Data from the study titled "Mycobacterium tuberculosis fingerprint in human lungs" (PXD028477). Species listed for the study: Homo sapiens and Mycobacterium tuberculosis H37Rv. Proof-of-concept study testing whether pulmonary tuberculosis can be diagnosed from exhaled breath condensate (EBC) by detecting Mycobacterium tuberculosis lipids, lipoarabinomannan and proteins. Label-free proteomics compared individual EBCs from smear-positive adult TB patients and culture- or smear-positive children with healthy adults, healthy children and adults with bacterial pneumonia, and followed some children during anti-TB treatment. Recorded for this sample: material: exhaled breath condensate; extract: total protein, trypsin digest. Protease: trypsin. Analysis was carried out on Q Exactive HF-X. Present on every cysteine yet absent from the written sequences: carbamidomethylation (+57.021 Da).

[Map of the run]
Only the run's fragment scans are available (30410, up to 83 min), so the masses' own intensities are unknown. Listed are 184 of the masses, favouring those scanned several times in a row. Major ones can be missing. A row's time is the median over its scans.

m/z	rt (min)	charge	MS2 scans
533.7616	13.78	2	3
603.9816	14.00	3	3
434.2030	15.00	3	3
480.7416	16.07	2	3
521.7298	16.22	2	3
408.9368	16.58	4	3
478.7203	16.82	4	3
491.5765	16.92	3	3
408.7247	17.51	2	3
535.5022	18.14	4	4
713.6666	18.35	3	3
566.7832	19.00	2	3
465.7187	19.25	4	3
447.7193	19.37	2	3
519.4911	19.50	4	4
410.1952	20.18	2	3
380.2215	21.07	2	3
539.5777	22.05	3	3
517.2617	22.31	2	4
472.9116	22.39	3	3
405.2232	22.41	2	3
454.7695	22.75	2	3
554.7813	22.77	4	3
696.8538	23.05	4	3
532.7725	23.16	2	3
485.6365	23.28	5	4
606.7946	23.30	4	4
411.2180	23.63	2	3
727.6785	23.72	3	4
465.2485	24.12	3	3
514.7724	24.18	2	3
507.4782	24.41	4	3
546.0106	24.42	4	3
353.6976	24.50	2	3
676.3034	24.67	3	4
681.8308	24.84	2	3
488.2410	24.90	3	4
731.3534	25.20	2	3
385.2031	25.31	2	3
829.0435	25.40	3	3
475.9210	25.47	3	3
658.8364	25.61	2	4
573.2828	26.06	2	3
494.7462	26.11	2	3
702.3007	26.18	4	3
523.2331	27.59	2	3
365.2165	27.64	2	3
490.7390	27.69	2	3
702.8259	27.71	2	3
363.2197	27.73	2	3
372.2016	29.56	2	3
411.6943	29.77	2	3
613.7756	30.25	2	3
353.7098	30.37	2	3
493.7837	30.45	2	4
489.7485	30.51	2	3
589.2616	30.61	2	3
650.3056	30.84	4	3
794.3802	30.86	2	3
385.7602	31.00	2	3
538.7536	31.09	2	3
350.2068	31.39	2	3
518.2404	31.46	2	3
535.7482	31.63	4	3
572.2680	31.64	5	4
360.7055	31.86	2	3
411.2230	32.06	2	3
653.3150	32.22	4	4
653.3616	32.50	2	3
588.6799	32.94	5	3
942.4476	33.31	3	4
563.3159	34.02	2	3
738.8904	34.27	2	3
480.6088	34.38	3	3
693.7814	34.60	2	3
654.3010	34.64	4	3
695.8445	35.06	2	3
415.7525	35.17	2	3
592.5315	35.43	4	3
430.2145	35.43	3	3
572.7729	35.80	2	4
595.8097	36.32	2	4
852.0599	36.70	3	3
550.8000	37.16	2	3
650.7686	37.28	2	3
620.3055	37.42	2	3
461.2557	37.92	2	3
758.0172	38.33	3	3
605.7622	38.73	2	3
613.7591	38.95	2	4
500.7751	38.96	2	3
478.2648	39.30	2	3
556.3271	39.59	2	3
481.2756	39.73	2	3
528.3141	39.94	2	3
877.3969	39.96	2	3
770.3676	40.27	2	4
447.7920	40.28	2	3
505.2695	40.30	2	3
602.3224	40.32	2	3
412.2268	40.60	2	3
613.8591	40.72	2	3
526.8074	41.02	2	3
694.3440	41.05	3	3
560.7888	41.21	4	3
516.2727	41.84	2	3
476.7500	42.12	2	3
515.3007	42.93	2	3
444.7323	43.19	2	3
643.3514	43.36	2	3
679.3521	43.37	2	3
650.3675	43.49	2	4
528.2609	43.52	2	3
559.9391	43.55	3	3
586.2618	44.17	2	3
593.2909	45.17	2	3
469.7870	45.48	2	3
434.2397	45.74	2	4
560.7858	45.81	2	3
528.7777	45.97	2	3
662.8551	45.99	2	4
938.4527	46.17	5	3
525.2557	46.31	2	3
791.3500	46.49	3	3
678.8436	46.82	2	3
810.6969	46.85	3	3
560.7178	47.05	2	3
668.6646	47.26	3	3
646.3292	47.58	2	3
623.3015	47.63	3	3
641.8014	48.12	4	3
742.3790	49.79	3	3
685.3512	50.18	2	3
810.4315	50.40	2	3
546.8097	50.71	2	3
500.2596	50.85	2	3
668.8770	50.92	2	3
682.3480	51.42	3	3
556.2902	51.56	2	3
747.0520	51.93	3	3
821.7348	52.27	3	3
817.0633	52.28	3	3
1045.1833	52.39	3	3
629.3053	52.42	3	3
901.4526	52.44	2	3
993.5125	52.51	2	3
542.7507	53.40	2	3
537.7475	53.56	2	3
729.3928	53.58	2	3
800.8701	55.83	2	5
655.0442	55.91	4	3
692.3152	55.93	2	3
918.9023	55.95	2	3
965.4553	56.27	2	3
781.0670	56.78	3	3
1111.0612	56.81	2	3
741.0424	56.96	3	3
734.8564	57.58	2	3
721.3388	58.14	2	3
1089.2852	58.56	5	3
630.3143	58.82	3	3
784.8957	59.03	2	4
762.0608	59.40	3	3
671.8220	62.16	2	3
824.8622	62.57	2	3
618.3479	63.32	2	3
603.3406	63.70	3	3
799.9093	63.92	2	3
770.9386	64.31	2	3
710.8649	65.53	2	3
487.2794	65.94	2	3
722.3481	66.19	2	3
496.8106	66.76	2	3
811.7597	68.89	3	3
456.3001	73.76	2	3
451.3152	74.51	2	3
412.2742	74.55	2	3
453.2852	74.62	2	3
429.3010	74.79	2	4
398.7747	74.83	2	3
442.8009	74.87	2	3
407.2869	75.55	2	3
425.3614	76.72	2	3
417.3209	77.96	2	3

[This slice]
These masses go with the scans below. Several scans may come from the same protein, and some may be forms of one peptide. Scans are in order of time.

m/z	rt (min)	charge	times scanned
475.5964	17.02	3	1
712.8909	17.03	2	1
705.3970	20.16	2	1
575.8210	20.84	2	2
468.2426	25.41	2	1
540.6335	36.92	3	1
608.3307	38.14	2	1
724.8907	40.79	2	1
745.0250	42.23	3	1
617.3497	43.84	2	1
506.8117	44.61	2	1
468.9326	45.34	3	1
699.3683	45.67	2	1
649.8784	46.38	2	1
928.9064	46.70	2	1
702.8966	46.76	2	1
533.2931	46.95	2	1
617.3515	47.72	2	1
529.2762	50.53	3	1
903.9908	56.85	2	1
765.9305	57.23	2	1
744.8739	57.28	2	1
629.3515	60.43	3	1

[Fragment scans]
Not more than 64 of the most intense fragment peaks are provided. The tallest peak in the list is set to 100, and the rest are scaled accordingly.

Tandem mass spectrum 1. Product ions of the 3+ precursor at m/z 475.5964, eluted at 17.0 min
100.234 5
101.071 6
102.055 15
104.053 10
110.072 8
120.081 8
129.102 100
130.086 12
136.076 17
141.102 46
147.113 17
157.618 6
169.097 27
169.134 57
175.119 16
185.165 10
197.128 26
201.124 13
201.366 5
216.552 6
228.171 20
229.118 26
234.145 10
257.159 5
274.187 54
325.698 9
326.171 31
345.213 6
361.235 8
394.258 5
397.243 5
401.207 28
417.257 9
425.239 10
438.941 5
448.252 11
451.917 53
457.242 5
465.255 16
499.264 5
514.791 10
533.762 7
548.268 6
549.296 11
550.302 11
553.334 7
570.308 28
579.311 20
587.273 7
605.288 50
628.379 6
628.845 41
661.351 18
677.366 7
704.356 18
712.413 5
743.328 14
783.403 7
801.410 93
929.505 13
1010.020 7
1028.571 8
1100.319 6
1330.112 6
Peptide call: APVEVKPVGGEQSK
Assignment confidence: 99%
Protein: carbonic anhydrase (Rv3273, P96878)
Peak identities:
| m/z | ion |
|---|---|
| 129.102 | y1-H2O |
| 801.410 | y8 |
| 169.134 | int. PV-CO |
| 451.917 | y13 3+ |
| 605.288 | y6 |
| 141.102 | a2 |
| 628.845 | y12 2+ |
| 326.171 | int. PVE |
| 570.308 | y11-H2O 2+ |
| 401.207 | y8 2+ |
| 169.097 | b2 |
| 197.128 | int. PV |
| 229.118 | int. VE |
| 579.311 | y11 2+ |
| 228.171 | int. VK |
| 704.356 | y7 |
| 147.113 | y1 |
| 465.255 | y9 2+ |
| 102.055 | immonium E |
| 929.505 | y9 |
| 201.124 | int. VE-CO |
| 130.086 | y1-NH3 |
| 234.145 | y2 |
| 514.791 | y10 2+ |
| 425.239 | int. PVEV |
| 1028.571 | y10 |
| 677.366 | y13 2+ |
| 553.334 | int. PVEVK |
| 587.273 | y6-H2O |
| 783.403 | y8-H2O |
| 101.071 | immonium Q |
| 548.268 | y5 |

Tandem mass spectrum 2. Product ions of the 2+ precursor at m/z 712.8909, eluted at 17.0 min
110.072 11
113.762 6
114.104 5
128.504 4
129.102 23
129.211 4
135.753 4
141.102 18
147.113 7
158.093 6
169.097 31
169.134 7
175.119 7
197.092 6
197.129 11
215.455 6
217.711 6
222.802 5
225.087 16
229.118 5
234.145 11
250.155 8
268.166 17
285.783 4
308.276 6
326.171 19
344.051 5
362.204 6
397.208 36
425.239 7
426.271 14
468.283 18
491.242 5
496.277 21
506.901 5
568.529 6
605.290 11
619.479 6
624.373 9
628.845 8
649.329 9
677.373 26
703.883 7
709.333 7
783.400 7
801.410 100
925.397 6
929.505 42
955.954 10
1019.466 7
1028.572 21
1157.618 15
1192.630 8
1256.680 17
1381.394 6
The same neutral mass as scan 1, in a different charge state and at about the same time. Shared peaks include that scan's y1, y2, y6, y8, y9, y10, y12 2+ and y13 2+.
Peptide call: APVEVKPVGGEQSK
Assignment confidence: 99%
Protein: carbonic anhydrase (Rv3273, P96878)
Peak identities:
| m/z | ion |
|---|---|
| 801.410 | y8 |
| 929.505 | y9 |
| 397.208 | b4 |
| 169.097 | b2 |
| 677.373 | y13 2+ |
| 129.102 | y1-H2O |
| 496.277 | b5 |
| 1028.572 | y10 |
| 326.171 | int. PVE |
| 468.283 | a5 |
| 141.102 | a2 |
| 1256.680 | y12 |
| 268.166 | b3 |
| 1157.618 | y11 |
| 197.129 | int. PV |
| 234.145 | y2 |
| 605.290 | y6 |
| 624.373 | b6 |
| 628.845 | y12 2+ |
| 250.155 | b3-H2O |
| 169.134 | int. PV-CO |
| 783.400 | y8-H2O |
| 425.239 | int. PVEV |
| 703.883 | prec-H2O 2+ |
| 147.113 | y1 |
| 362.204 | y3 |
| 229.118 | int. VE |
| 491.242 | y4 |

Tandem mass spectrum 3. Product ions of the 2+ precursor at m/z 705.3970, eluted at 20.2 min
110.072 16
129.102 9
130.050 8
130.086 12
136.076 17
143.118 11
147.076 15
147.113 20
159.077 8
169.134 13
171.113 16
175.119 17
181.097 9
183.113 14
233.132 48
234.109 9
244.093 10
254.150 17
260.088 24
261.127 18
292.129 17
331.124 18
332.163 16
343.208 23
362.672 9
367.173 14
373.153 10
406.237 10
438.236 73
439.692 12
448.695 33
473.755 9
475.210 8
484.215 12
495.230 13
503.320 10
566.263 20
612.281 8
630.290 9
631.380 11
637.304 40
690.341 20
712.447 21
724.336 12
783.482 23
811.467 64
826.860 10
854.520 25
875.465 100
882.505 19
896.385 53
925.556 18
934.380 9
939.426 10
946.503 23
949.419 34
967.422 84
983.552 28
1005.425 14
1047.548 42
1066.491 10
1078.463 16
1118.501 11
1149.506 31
Peptide call: VAADQAAAGALKPAR
Assignment confidence: 90%
Protein: Probable fatty-acid-CoA ligase FadD36 (Fatty-acid-CoA synthetase) (Fatty-acid-CoA synthase) (fadD36, O05295)
Peak identities:
| m/z | ion |
|---|---|
| 854.520 | y9 |
| 783.482 | y8 |
| 343.208 | y3 |
| 712.447 | y7 |
| 925.556 | y10 |
| 175.119 | y1 |
| 171.113 | b2 |
| 143.118 | a2 |
Likely also present: GAHTGAAASGDAVTAPM(ox)QGTVVK (3+), giving y1 147.113, b4 367.173, b6 495.230, y5 503.320, y6 631.380, b8 637.304, b9 724.336, y8 875.465, b11 896.385, y9 946.503, b12 967.422, y10 1047.548, b13 1066.491

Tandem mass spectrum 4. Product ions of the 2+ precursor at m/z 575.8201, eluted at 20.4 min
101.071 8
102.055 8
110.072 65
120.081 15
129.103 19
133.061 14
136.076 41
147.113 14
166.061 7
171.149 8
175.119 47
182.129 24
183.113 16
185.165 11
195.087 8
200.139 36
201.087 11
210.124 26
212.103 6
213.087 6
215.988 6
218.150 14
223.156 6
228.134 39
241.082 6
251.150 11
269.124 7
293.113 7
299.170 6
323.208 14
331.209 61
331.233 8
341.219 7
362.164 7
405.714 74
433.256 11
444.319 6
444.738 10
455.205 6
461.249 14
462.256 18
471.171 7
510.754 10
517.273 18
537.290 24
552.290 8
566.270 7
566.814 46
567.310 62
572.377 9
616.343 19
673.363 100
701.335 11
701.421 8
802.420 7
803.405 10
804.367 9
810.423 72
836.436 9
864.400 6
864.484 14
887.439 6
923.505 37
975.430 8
Peptide call: QVIHGVADVGR
Assignment confidence: 99%
Protein: Probable adenylyltransferase/sulfurtransferase MoeZ (moeZ, P9WMN7)
Peak identities:
| m/z | ion |
|---|---|
| 673.363 | y7 |
| 405.714 | y8 2+ |
| 810.423 | y8 |
| 110.072 | immonium H |
| 567.310 | prec-NH3 2+ |
| 331.209 | y3 |
| 175.119 | y1 |
| 566.814 | prec-H2O 2+ |
| 228.134 | b2 |
| 923.505 | y9 |
| 200.139 | a2 |
| 210.124 | b2-H2O |
| 616.343 | y6 |
| 517.273 | y5 |
| 462.256 | y9 2+ |
| 461.249 | b4-NH3 |
| 323.208 | b3-H2O |
| 251.150 | int. IH |
| 803.405 | b8-NH3 |
| 101.071 | a1 |
| 195.087 | int. HG |
| 802.420 | b8-H2O |
| 341.219 | b3 |
| 223.156 | int. IH-CO |

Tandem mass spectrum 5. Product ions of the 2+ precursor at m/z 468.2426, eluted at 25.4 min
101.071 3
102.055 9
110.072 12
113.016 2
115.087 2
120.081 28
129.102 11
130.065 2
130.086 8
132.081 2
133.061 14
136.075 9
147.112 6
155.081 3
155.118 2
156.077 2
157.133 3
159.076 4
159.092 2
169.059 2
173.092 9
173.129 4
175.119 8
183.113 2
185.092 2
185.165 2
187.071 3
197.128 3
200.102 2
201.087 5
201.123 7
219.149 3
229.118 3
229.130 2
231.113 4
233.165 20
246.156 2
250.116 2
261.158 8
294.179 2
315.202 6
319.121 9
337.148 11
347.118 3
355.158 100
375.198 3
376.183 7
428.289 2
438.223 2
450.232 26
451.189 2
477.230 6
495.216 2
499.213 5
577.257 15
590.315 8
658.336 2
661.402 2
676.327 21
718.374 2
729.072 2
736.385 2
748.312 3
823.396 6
Peptide call: unknown

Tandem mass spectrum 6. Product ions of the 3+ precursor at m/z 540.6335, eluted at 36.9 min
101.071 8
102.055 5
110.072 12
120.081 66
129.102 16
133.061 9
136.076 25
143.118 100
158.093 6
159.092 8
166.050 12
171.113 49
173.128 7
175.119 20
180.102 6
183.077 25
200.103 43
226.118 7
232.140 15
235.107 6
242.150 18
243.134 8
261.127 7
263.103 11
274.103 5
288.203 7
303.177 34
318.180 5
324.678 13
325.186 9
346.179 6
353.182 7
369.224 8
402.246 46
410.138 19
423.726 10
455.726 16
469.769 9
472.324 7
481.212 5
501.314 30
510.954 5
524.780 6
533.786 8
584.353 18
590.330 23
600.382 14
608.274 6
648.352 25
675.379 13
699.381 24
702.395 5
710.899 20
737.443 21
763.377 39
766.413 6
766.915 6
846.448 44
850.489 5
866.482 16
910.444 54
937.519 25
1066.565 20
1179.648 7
Peptide call: AQAGLLEAEHQAIIR
Assignment confidence: 99%
Protein: ESAT-6-like protein EsxL (esxL, P9WNJ5)
Peak identities:
| m/z | ion |
|---|---|
| 200.103 | b2 |
| 937.519 | y8 |
| 183.077 | b2-NH3 |
| 590.330 | y10 2+ |
| 737.443 | y6 |
| 710.899 | y13 2+ |
| 1066.565 | y9 |
| 175.119 | y1 |
| 242.150 | int. AGL |
| 866.482 | y7 |
| 600.382 | y5 |
| 675.379 | y12 2+ |
| 110.072 | immonium H |
| 533.786 | y9 2+ |
| 101.071 | immonium Q |
| 369.224 | y6 2+ |
| 1179.648 | y10 |
| 288.203 | y2 |
| 472.324 | y4 |
| 524.780 | y9-H2O 2+ |
| 766.915 | y14-NH3 2+ M+1 |
| 766.413 | y14-NH3 2+ |
| 158.093 | y1-NH3 |
| 102.055 | immonium E |
Likely also present: AVFDM(ox)VVAGR (2+), giving b2 171.113, y2 232.140, y3 303.177, b3 318.180, y4 402.246, y5 501.314, y6 648.352, y7 763.377, y8 910.444

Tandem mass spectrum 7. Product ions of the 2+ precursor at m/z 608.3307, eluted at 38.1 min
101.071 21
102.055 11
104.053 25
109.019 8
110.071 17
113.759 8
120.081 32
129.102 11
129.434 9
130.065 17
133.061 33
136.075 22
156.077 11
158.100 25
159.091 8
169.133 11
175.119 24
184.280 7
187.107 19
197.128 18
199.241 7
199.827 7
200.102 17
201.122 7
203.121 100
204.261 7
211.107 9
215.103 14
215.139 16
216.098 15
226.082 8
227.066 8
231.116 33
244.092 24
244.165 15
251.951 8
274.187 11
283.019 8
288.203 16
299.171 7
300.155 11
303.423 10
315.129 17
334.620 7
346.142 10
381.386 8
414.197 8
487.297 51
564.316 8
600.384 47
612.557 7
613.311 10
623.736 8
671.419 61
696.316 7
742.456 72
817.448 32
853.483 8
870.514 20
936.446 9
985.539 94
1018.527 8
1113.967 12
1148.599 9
Peptide call: MVDQAALGAAIR
Assignment confidence: 99%
Protein: Mycosin-3 (mycP3, O53695)
Peak identities:
| m/z | ion |
|---|---|
| 203.121 | a2 |
| 985.539 | y10 |
| 742.456 | y8 |
| 671.419 | y7 |
| 487.297 | y5 |
| 600.384 | y6 |
| 231.116 | b2 |
| 104.053 | immonium M |
| 244.092 | int. DQ |
| 175.119 | y1 |
| 101.071 | immonium Q |
| 870.514 | y9 |
| 187.107 | int. VD-CO |
| 315.129 | int. DQA |
| 200.102 | int. QA |
| 288.203 | y2 |
| 216.098 | int. DQ-CO |
| 215.103 | int. VD |
| 346.142 | b3 |
| 853.483 | y9-NH3 |
| 414.197 | int. VDQA |

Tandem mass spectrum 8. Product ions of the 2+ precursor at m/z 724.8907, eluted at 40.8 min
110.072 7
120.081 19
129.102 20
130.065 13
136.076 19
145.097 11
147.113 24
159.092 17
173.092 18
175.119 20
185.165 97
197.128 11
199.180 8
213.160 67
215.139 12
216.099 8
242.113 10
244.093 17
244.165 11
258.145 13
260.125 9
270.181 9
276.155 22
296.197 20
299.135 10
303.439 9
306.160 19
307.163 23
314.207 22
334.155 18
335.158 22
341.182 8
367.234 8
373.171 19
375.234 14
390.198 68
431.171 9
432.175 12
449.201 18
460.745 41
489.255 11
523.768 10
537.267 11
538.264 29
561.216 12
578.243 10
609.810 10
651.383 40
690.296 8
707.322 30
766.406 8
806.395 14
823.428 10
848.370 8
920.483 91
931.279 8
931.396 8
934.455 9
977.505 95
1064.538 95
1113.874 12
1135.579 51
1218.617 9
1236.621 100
Peptide call: VITASGPGDLYTVR
Assignment confidence: 99%
Protein: carbonic anhydrase (Rv3273, P96878)
Peak identities:
| m/z | ion |
|---|---|
| 1236.621 | y12 |
| 185.165 | a2 |
| 977.505 | y9 |
| 1064.538 | y10 |
| 920.483 | y8 |
| 213.160 | b2 |
| 1135.579 | y11 |
| 460.745 | y8 2+ |
| 651.383 | y5 |
| 314.207 | b3 |
| 175.119 | y1 |
| 296.197 | b3-H2O |
| 136.076 | immonium Y |
| 173.092 | int. TA |
| 449.201 | int. GDLY |
| 806.395 | y7-NH3 |
| 375.234 | y3 |
| 215.139 | int. IT |
| 489.255 | y9 2+ |
| 197.128 | int. IT-H2O |
| 145.097 | int. TA-CO |
| 523.768 | y10-H2O 2+ |
| 242.113 | int. SGP |
| 823.428 | y7 |
| 609.810 | y12-H2O 2+ |
| 299.135 | int. SGPG |
| 260.125 | int. TAS |
| 1218.617 | y12-H2O |
| 216.099 | int. ASG |
| 367.234 | b4-H2O |
| 766.406 | y6 |

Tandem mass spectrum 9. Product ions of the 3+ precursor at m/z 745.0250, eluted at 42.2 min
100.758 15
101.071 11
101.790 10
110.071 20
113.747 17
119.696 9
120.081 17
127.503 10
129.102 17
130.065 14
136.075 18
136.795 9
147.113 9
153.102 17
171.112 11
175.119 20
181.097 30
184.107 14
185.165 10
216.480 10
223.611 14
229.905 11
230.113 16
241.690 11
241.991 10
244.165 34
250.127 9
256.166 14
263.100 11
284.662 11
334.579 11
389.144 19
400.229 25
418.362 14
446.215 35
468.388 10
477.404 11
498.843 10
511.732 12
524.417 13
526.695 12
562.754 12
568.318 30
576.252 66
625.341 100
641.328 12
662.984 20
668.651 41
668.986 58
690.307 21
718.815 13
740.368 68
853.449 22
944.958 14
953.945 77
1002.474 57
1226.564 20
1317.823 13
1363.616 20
Peptide call: AGTPPDALFHDEEIDGPAPQR
Assignment confidence: 99%
Protein: Conserved protein (Rv3256c, O05899)
Peak identities:
| m/z | ion |
|---|---|
| 625.341 | y6 |
| 953.945 | y17 2+ |
| 740.368 | y7 |
| 668.986 | y18 3+ M+1 |
| 1002.474 | y18 2+ |
| 668.651 | y18 3+ |
| 568.318 | y5 |
| 400.229 | y3 |
| 853.449 | y8 |
| 110.071 | immonium H |
| 175.119 | y1 |
| 1226.564 | y11 |
| 1363.616 | y12 |
| 120.081 | immonium F |
| 230.113 | b3 |
| 641.328 | int. PPDALF |
| 101.071 | a2 |
| 284.662 | y5 2+ |

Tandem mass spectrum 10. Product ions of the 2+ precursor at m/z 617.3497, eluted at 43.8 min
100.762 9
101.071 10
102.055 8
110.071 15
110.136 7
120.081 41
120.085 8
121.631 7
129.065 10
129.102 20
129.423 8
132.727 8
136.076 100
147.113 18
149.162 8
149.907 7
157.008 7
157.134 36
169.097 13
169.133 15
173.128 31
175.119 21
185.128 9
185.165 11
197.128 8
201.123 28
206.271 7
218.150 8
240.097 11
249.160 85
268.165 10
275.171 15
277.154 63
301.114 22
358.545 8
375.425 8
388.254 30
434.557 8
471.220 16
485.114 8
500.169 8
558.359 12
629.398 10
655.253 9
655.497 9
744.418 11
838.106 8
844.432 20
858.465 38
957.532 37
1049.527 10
Peptide call: YLVNDAAVLAGK
Assignment confidence: 90%
Protein: Probable adenylyltransferase/sulfurtransferase MoeZ (moeZ, P9WMN7)
Peak identities:
| m/z | ion |
|---|---|
| 136.076 | immonium Y |
| 249.160 | a2 |
| 277.154 | b2 |
| 858.465 | y9 |
| 957.532 | y10 |
| 157.134 | int. LA-CO |
| 388.254 | y4 |
| 301.114 | int. NDA |
| 129.102 | y1-H2O |
| 147.113 | y1 |
| 275.171 | y3 |
| 558.359 | y6 |
| 744.418 | y8 |
| 101.071 | int. AG-CO |
| 629.398 | y7 |
| 129.065 | int. AG |
| 185.128 | int. LA |

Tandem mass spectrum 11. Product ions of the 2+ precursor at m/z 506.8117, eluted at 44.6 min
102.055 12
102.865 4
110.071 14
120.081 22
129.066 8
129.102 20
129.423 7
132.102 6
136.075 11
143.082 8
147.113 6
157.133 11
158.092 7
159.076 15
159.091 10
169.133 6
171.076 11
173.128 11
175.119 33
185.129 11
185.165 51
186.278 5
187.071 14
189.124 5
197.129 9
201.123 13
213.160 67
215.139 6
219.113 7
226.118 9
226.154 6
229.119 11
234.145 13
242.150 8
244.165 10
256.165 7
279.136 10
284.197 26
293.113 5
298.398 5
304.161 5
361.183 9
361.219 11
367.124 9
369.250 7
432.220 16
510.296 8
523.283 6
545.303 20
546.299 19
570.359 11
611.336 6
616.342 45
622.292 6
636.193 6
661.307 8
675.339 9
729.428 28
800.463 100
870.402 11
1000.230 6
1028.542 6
Peptide call: VLALALAGER
Assignment confidence: 99%
Protein: Conserved protein (Rv3256c, O05899)
Peak identities:
| m/z | ion |
|---|---|
| 800.463 | y8 |
| 213.160 | b2 |
| 185.165 | a2 |
| 616.342 | y6 |
| 175.119 | y1 |
| 729.428 | y7 |
| 284.197 | b3 |
| 545.303 | y5 |
| 432.220 | y4 |
| 159.076 | int. GE-CO |
| 187.071 | int. GE |
| 102.055 | immonium E |
| 185.129 | int. LA |
| 157.133 | int. LA-CO |
| 361.183 | y3 |
| 242.150 | int. LAG |
| 129.066 | int. AG |
| 369.250 | int. LALA |
| 158.092 | y1-NH3 |
| 256.165 | int. ALA |
| 304.161 | y2 |

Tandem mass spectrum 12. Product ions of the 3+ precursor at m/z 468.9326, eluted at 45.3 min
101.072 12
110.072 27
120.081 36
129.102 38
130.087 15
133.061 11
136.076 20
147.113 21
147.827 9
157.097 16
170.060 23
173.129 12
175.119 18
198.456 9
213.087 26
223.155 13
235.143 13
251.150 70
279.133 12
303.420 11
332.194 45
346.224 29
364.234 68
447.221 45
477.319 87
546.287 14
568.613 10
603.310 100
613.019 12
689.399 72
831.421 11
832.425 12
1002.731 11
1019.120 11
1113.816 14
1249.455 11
Peptide call: HLIIPDLGVDGQK
Assignment confidence: 99%
Protein: Probable adenylyltransferase/sulfurtransferase MoeZ (moeZ, P9WMN7)
Peak identities:
| m/z | ion |
|---|---|
| 603.310 | y6 |
| 477.319 | b4 |
| 689.399 | b6 |
| 251.150 | b2 |
| 364.234 | b3 |
| 332.194 | y3 |
| 447.221 | y4 |
| 129.102 | y1-H2O |
| 346.224 | b3-H2O |
| 110.072 | immonium H |
| 213.087 | int. PD |
| 147.113 | y1 |
| 157.097 | int. GV |
| 130.087 | y1-NH3 |
| 546.287 | y5 |
| 223.155 | a2 |
| 101.072 | immonium Q |
| 832.425 | y8 M+1 |
| 831.421 | y8 |

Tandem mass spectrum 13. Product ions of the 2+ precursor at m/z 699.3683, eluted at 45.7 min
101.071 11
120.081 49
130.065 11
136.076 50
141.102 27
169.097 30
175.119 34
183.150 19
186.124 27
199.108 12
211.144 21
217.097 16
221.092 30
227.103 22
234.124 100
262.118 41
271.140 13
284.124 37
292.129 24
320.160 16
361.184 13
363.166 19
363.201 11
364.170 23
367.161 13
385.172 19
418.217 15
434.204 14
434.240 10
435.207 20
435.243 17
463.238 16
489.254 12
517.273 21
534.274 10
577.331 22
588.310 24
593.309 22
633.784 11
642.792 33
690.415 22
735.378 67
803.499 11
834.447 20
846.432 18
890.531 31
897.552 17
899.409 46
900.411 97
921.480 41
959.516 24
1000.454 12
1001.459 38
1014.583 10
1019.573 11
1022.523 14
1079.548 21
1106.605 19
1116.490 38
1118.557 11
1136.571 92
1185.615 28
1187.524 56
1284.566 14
Peptide call: YGASESLITLSTR
Assignment confidence: 99%
Protein: Probable fatty-acid-CoA ligase FadD36 (Fatty-acid-CoA synthetase) (Fatty-acid-CoA synthase) (fadD36, O05295)
Peak identities:
| m/z | ion |
|---|---|
| 136.076 | immonium Y |
| 175.119 | y1 |
| 890.531 | y8 |
| 221.092 | b2 |
| 292.129 | b3 |
| 577.331 | y5 |
| 690.415 | y6 |
| 1106.605 | y10 |
| 1019.573 | y9 |
| 363.201 | y3 |
| 803.499 | y7 |

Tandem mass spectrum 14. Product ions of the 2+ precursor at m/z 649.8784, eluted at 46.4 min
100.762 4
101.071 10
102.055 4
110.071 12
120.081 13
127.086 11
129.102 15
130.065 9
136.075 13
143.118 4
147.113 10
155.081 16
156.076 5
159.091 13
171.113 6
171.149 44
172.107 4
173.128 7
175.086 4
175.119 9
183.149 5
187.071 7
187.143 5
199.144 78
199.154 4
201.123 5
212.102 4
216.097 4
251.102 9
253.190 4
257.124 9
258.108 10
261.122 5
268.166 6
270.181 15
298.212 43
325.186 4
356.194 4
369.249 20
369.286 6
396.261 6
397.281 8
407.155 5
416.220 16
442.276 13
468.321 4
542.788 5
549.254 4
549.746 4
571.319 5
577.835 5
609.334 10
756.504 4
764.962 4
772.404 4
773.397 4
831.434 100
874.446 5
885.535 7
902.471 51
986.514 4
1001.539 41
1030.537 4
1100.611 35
Peptide call: VVVVAPYEGPLR
Assignment confidence: 99%
Protein: Conserved protein (Rv3256c, O05899)
Peak identities:
| m/z | ion |
|---|---|
| 831.434 | y7 |
| 199.144 | b2 |
| 902.471 | y8 |
| 171.149 | a2 |
| 298.212 | b3 |
| 1001.539 | y9 |
| 1100.611 | y10 |
| 369.249 | int. VVVA |
| 155.081 | int. GP |
| 416.220 | y7 2+ |
| 270.181 | int. VVA |
| 442.276 | y4 |
| 136.075 | immonium Y |
| 127.086 | int. GP-CO |
| 175.119 | y1 |
| 397.281 | b4 |
| 187.071 | int. EG |
| 171.113 | int. VA |
| 268.166 | int. VAP |
| 369.286 | a4 |
| 261.122 | int. PY |
| 571.319 | y5 |
| 102.055 | immonium E |
| 468.321 | b5 |
| 143.118 | int. VA-CO |

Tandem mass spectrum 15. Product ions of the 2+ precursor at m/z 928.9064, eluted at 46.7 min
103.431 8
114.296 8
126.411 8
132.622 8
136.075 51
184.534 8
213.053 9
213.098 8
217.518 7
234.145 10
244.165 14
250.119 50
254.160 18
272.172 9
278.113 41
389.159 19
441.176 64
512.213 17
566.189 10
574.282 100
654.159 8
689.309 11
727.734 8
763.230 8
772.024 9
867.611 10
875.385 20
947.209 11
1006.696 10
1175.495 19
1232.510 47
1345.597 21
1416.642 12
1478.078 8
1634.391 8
Peptide call: NYYALGGQDWDPDQSK
Assignment confidence: 99%
Protein: Putative acyl-[acyl-carrier-protein] desaturase DesA1 (desA1, P9WNZ7)
Peak identities:
| m/z | ion |
|---|---|
| 574.282 | y5 |
| 441.176 | b3 |
| 136.075 | immonium Y |
| 250.119 | a2 |
| 1232.510 | y11 |
| 278.113 | b2 |
| 1345.597 | y12 |
| 875.385 | y7 |
| 1175.495 | y10 |
| 512.213 | b4 |
| 1416.642 | y13 |
| 689.309 | y6 |
| 234.145 | y2 |

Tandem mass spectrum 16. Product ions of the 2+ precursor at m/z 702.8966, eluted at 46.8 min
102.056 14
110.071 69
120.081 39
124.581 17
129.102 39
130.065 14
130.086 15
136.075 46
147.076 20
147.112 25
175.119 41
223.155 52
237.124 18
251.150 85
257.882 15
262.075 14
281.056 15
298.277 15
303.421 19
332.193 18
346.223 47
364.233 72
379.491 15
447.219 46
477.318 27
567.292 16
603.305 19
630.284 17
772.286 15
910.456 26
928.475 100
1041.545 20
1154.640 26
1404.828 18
Same neutral mass as scan 12, at another charge. The peaks in common include that scan's b2, b3, b4, y1, y3, y4 and y6.
Peptide call: HLIIPDLGVDGQK
Assignment confidence: 99%
Protein: Probable adenylyltransferase/sulfurtransferase MoeZ (moeZ, P9WMN7)
Peak identities:
| m/z | ion |
|---|---|
| 928.475 | y9 |
| 251.150 | b2 |
| 364.233 | b3 |
| 110.071 | immonium H |
| 223.155 | a2 |
| 346.223 | b3-H2O |
| 447.219 | y4 |
| 129.102 | y1-H2O |
| 477.318 | b4 |
| 1154.640 | y11 |
| 910.456 | y9-H2O |
| 147.112 | y1 |
| 1041.545 | y10 |
| 603.305 | y6 |
| 332.193 | y3 |
| 130.086 | y1-NH3 |

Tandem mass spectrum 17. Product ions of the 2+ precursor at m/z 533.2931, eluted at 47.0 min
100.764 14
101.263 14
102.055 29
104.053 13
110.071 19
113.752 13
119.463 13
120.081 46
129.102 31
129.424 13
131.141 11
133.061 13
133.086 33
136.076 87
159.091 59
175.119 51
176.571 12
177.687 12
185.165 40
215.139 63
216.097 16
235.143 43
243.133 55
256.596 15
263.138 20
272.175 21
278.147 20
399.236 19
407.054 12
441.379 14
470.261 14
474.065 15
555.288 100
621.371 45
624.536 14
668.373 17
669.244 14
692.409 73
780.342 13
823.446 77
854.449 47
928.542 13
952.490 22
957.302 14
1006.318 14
Peptide call: LEMAAVYLR
Assignment confidence: 90%
Protein: Conserved protein (Rv3256c, O05899)
Peak identities:
| m/z | ion |
|---|---|
| 136.076 | immonium Y |
| 823.446 | y7 |
| 692.409 | y6 |
| 215.139 | a2 |
| 243.133 | b2 |
| 175.119 | y1 |
| 621.371 | y5 |
| 102.055 | immonium E |
| 952.490 | y8 |
| 104.053 | immonium M |

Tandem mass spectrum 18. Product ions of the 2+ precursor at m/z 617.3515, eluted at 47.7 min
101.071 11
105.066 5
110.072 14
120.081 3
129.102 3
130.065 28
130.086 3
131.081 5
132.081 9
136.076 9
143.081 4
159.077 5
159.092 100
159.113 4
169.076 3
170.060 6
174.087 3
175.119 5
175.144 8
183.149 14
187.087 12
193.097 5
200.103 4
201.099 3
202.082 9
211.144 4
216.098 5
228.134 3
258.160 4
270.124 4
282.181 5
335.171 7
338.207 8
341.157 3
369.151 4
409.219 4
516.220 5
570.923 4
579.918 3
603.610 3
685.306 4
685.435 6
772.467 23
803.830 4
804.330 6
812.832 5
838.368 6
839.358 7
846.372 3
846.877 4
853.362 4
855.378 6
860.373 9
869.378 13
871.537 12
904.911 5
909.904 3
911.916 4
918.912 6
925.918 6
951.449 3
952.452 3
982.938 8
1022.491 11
Peptide call: AAGYVSGVAALVR
Assignment confidence: 85%
Protein: Mycosin-3 (mycP3, O53695)
Peak identities:
| m/z | ion |
|---|---|
| 772.467 | y8 |
| 871.537 | y9 |
| 136.076 | immonium Y |
| 685.435 | y7 |
| 175.119 | y1 |
| 143.081 | b2 |
| 200.103 | b3 |

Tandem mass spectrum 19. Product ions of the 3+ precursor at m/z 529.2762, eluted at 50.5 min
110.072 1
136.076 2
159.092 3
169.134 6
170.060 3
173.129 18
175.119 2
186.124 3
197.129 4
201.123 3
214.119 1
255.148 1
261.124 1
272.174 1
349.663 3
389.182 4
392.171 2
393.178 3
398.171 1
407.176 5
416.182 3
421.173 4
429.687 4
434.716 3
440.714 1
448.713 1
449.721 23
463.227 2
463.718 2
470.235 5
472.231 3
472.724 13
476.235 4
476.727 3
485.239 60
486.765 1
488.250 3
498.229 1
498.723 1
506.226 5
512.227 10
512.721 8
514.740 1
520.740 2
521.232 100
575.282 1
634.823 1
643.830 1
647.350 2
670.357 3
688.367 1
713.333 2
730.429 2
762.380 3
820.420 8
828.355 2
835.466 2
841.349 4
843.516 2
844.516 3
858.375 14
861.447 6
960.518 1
Peptide call: WLENAHDSLVVFR
Assignment confidence: 90%
Protein: carbonic anhydrase (Rv3273, P96878)
Peak identities:
| m/z | ion |
|---|---|
| 159.092 | immonium W |
| 175.119 | y1 |
| 835.466 | y7 |
| 634.823 | y11-H2O 2+ |
| 272.174 | a2 |
| 110.072 | immonium H |
| 643.830 | y11 2+ |
| 486.765 | y8 2+ |

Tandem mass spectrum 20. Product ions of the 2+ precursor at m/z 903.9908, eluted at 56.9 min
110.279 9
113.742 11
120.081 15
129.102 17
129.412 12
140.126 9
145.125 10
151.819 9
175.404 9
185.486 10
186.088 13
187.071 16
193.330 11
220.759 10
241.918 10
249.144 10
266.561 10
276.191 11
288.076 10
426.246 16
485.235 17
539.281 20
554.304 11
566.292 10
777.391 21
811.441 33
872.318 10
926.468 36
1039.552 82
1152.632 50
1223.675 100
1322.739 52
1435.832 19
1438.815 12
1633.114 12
Peptide call: GEGQLVAIIDTGVQPGPR
Assignment confidence: 99%
Protein: Mycosin-3 (mycP3, O53695)
Peak identities:
| m/z | ion |
|---|---|
| 1223.675 | y12 |
| 1039.552 | y10 |
| 1322.739 | y13 |
| 1152.632 | y11 |
| 926.468 | y9 |
| 811.441 | y8 |
| 1435.832 | y14 |
| 485.235 | b5 |
| 426.246 | y4 |
| 187.071 | b2 |
| 186.088 | int. GQ |
| 554.304 | y5 |
| 566.292 | b6-H2O |

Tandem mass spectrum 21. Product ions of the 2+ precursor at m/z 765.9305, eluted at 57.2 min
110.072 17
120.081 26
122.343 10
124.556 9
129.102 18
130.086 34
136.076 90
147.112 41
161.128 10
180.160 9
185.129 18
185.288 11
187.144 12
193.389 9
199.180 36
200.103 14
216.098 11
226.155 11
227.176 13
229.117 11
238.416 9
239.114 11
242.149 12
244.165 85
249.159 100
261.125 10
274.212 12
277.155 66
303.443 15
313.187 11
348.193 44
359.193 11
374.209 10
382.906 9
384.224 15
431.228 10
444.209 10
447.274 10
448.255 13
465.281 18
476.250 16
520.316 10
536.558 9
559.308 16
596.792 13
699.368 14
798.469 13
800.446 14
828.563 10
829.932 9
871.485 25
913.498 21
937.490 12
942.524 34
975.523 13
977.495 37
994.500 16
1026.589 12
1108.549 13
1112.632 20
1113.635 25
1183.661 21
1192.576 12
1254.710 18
Peptide call: YLAAGLAALQTVDPK
Assignment confidence: 99%
Protein: Conserved protein (Rv3256c, O05899)
Peak identities:
| m/z | ion |
|---|---|
| 249.159 | a2 |
| 136.076 | immonium Y |
| 244.165 | y2 |
| 277.155 | b2 |
| 348.193 | b3 |
| 147.112 | y1 |
| 942.524 | y9 |
| 130.086 | y1-NH3 |
| 871.485 | y8 |
| 1113.635 | y11 M+1 |
| 1183.661 | y12 |
| 1112.632 | y11 |
| 185.129 | int. LA |
| 1254.710 | y13 |
| 129.102 | y1-H2O |
| 559.308 | y5 |
| 476.250 | b5 |
| 384.224 | int. AALQ |
| 800.446 | y7 |
| 200.103 | int. AAG |
| 448.255 | a5 |
| 242.149 | int. LQ |
| 313.187 | int. ALQ |
| 226.155 | y2-H2O |
| 359.193 | y3 |
| 444.209 | int. QTVD |

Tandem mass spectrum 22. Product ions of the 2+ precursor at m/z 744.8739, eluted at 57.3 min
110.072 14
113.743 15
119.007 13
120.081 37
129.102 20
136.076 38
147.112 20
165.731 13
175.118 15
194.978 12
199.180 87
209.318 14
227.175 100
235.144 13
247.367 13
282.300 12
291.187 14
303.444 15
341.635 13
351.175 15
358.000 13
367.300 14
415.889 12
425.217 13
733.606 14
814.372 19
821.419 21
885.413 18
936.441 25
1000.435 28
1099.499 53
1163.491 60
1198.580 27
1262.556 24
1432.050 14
Peptide call: LLVYDALEM(ox)SYR
Assignment confidence: 99%
Protein: Probable adenylyltransferase/sulfurtransferase MoeZ (moeZ, P9WMN7)
Peak identities:
| m/z | ion |
|---|---|
| 227.175 | b2 |
| 199.180 | a2 |
| 1163.491 | y9 |
| 1099.499 | y9-CH4SO |
| 136.076 | immonium Y |
| 1000.435 | y8 |
| 936.441 | y8-CH4SO |
| 1262.556 | y10 |
| 814.372 | y6 |
| 885.413 | y7 |
| 175.118 | y1 |
| 425.217 | y3 |

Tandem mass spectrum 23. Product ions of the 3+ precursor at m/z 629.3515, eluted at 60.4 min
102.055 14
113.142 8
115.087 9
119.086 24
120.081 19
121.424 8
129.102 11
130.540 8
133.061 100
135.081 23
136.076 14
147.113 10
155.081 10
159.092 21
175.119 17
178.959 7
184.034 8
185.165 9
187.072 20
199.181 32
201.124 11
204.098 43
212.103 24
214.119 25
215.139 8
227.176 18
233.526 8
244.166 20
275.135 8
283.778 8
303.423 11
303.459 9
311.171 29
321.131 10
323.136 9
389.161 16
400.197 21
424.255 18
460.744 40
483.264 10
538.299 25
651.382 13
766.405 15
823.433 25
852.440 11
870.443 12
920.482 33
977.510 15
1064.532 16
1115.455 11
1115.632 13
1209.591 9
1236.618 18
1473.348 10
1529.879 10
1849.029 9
Relative to scan 8, this peptide measures about 437.27 Da heavier. The peaks in common include that scan's y5, y6, y7, y8, y8 2+, y9, y10 and y12.
Peptide call: ILPNVITASGPGDLYTVR
Assignment confidence: 99%
Protein: carbonic anhydrase (Rv3273, P96878)
Peak identities:
| m/z | ion |
|---|---|
| 460.744 | y8 2+ |
| 920.482 | y8 |
| 199.181 | a2 |
| 311.171 | int. PNV |
| 823.433 | y7 |
| 538.299 | y4 |
| 212.103 | int. GPG |
| 424.255 | int. LPNV |
| 227.176 | b2 |
| 1236.618 | y12 |
| 175.119 | y1 |
| 1064.532 | y10 |
| 766.405 | y6 |
| 977.510 | y9 |
| 136.076 | immonium Y |
| 651.382 | y5 |

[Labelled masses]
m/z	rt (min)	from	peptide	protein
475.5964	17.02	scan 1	APVEVKPVGGEQSK	carbonic anhydrase (P96878)
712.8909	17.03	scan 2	APVEVKPVGGEQSK	carbonic anhydrase (P96878)
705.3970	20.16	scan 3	VAADQAAAGALKPAR	fadD36
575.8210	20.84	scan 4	QVIHGVADVGR	moeZ
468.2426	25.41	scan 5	no label	-
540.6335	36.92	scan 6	AQAGLLEAEHQAIIR	esxL
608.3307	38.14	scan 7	MVDQAALGAAIR	mycP3
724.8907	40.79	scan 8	VITASGPGDLYTVR	carbonic anhydrase (P96878)
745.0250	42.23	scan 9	AGTPPDALFHDEEIDGPAPQR	Conserved protein (O05899)
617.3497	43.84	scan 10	YLVNDAAVLAGK	moeZ
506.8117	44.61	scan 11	VLALALAGER	Conserved protein (O05899)
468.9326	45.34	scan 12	HLIIPDLGVDGQK	moeZ
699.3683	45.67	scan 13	YGASESLITLSTR	fadD36
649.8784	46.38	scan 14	VVVVAPYEGPLR	Conserved protein (O05899)
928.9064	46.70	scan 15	NYYALGGQDWDPDQSK	desA1
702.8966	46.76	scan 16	HLIIPDLGVDGQK	moeZ
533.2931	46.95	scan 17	LEMAAVYLR	Conserved protein (O05899)
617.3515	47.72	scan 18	AAGYVSGVAALVR	mycP3
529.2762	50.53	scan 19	WLENAHDSLVVFR	carbonic anhydrase (P96878)
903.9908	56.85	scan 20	GEGQLVAIIDTGVQPGPR	mycP3
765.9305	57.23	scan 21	YLAAGLAALQTVDPK	Conserved protein (O05899)
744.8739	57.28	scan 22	LLVYDALEM(ox)SYR	moeZ
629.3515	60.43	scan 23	ILPNVITASGPGDLYTVR	carbonic anhydrase (P96878)

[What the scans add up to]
- Scans 1, 2, 8, 19 and 23: 4 peptides of carbonic anhydrase (Rv3273, P96878). These scans cover residues 429-442, 589-606 and 666-678 of its 764 residues.
- Scans 3 and 13: 2 peptides of Probable fatty-acid-CoA ligase FadD36 (Fatty-acid-CoA synthetase) (Fatty-acid-CoA synthase) (fadD36, O05295). These scans cover residues 232-246 and 275-287 of its 473 residues.
- Scans 4, 10, 12, 16 and 22: 4 peptides of Probable adenylyltransferase/sulfurtransferase MoeZ (moeZ, P9WMN7). These scans cover residues 26-38, 85-95, 147-158 and 239-250 of its 392 residues.
- Scans 7, 18 and 20: 3 peptides of Mycosin-3 (mycP3, O53695). These scans cover residues 86-103, 211-222 and 344-356 of its 461 residues.
- Scans 9, 11, 14, 17 and 21: 5 peptides of Conserved protein (Rv3256c, O05899). These scans cover residues 128-139, 164-178, 262-282, 285-294 and 334-342 of its 346 residues.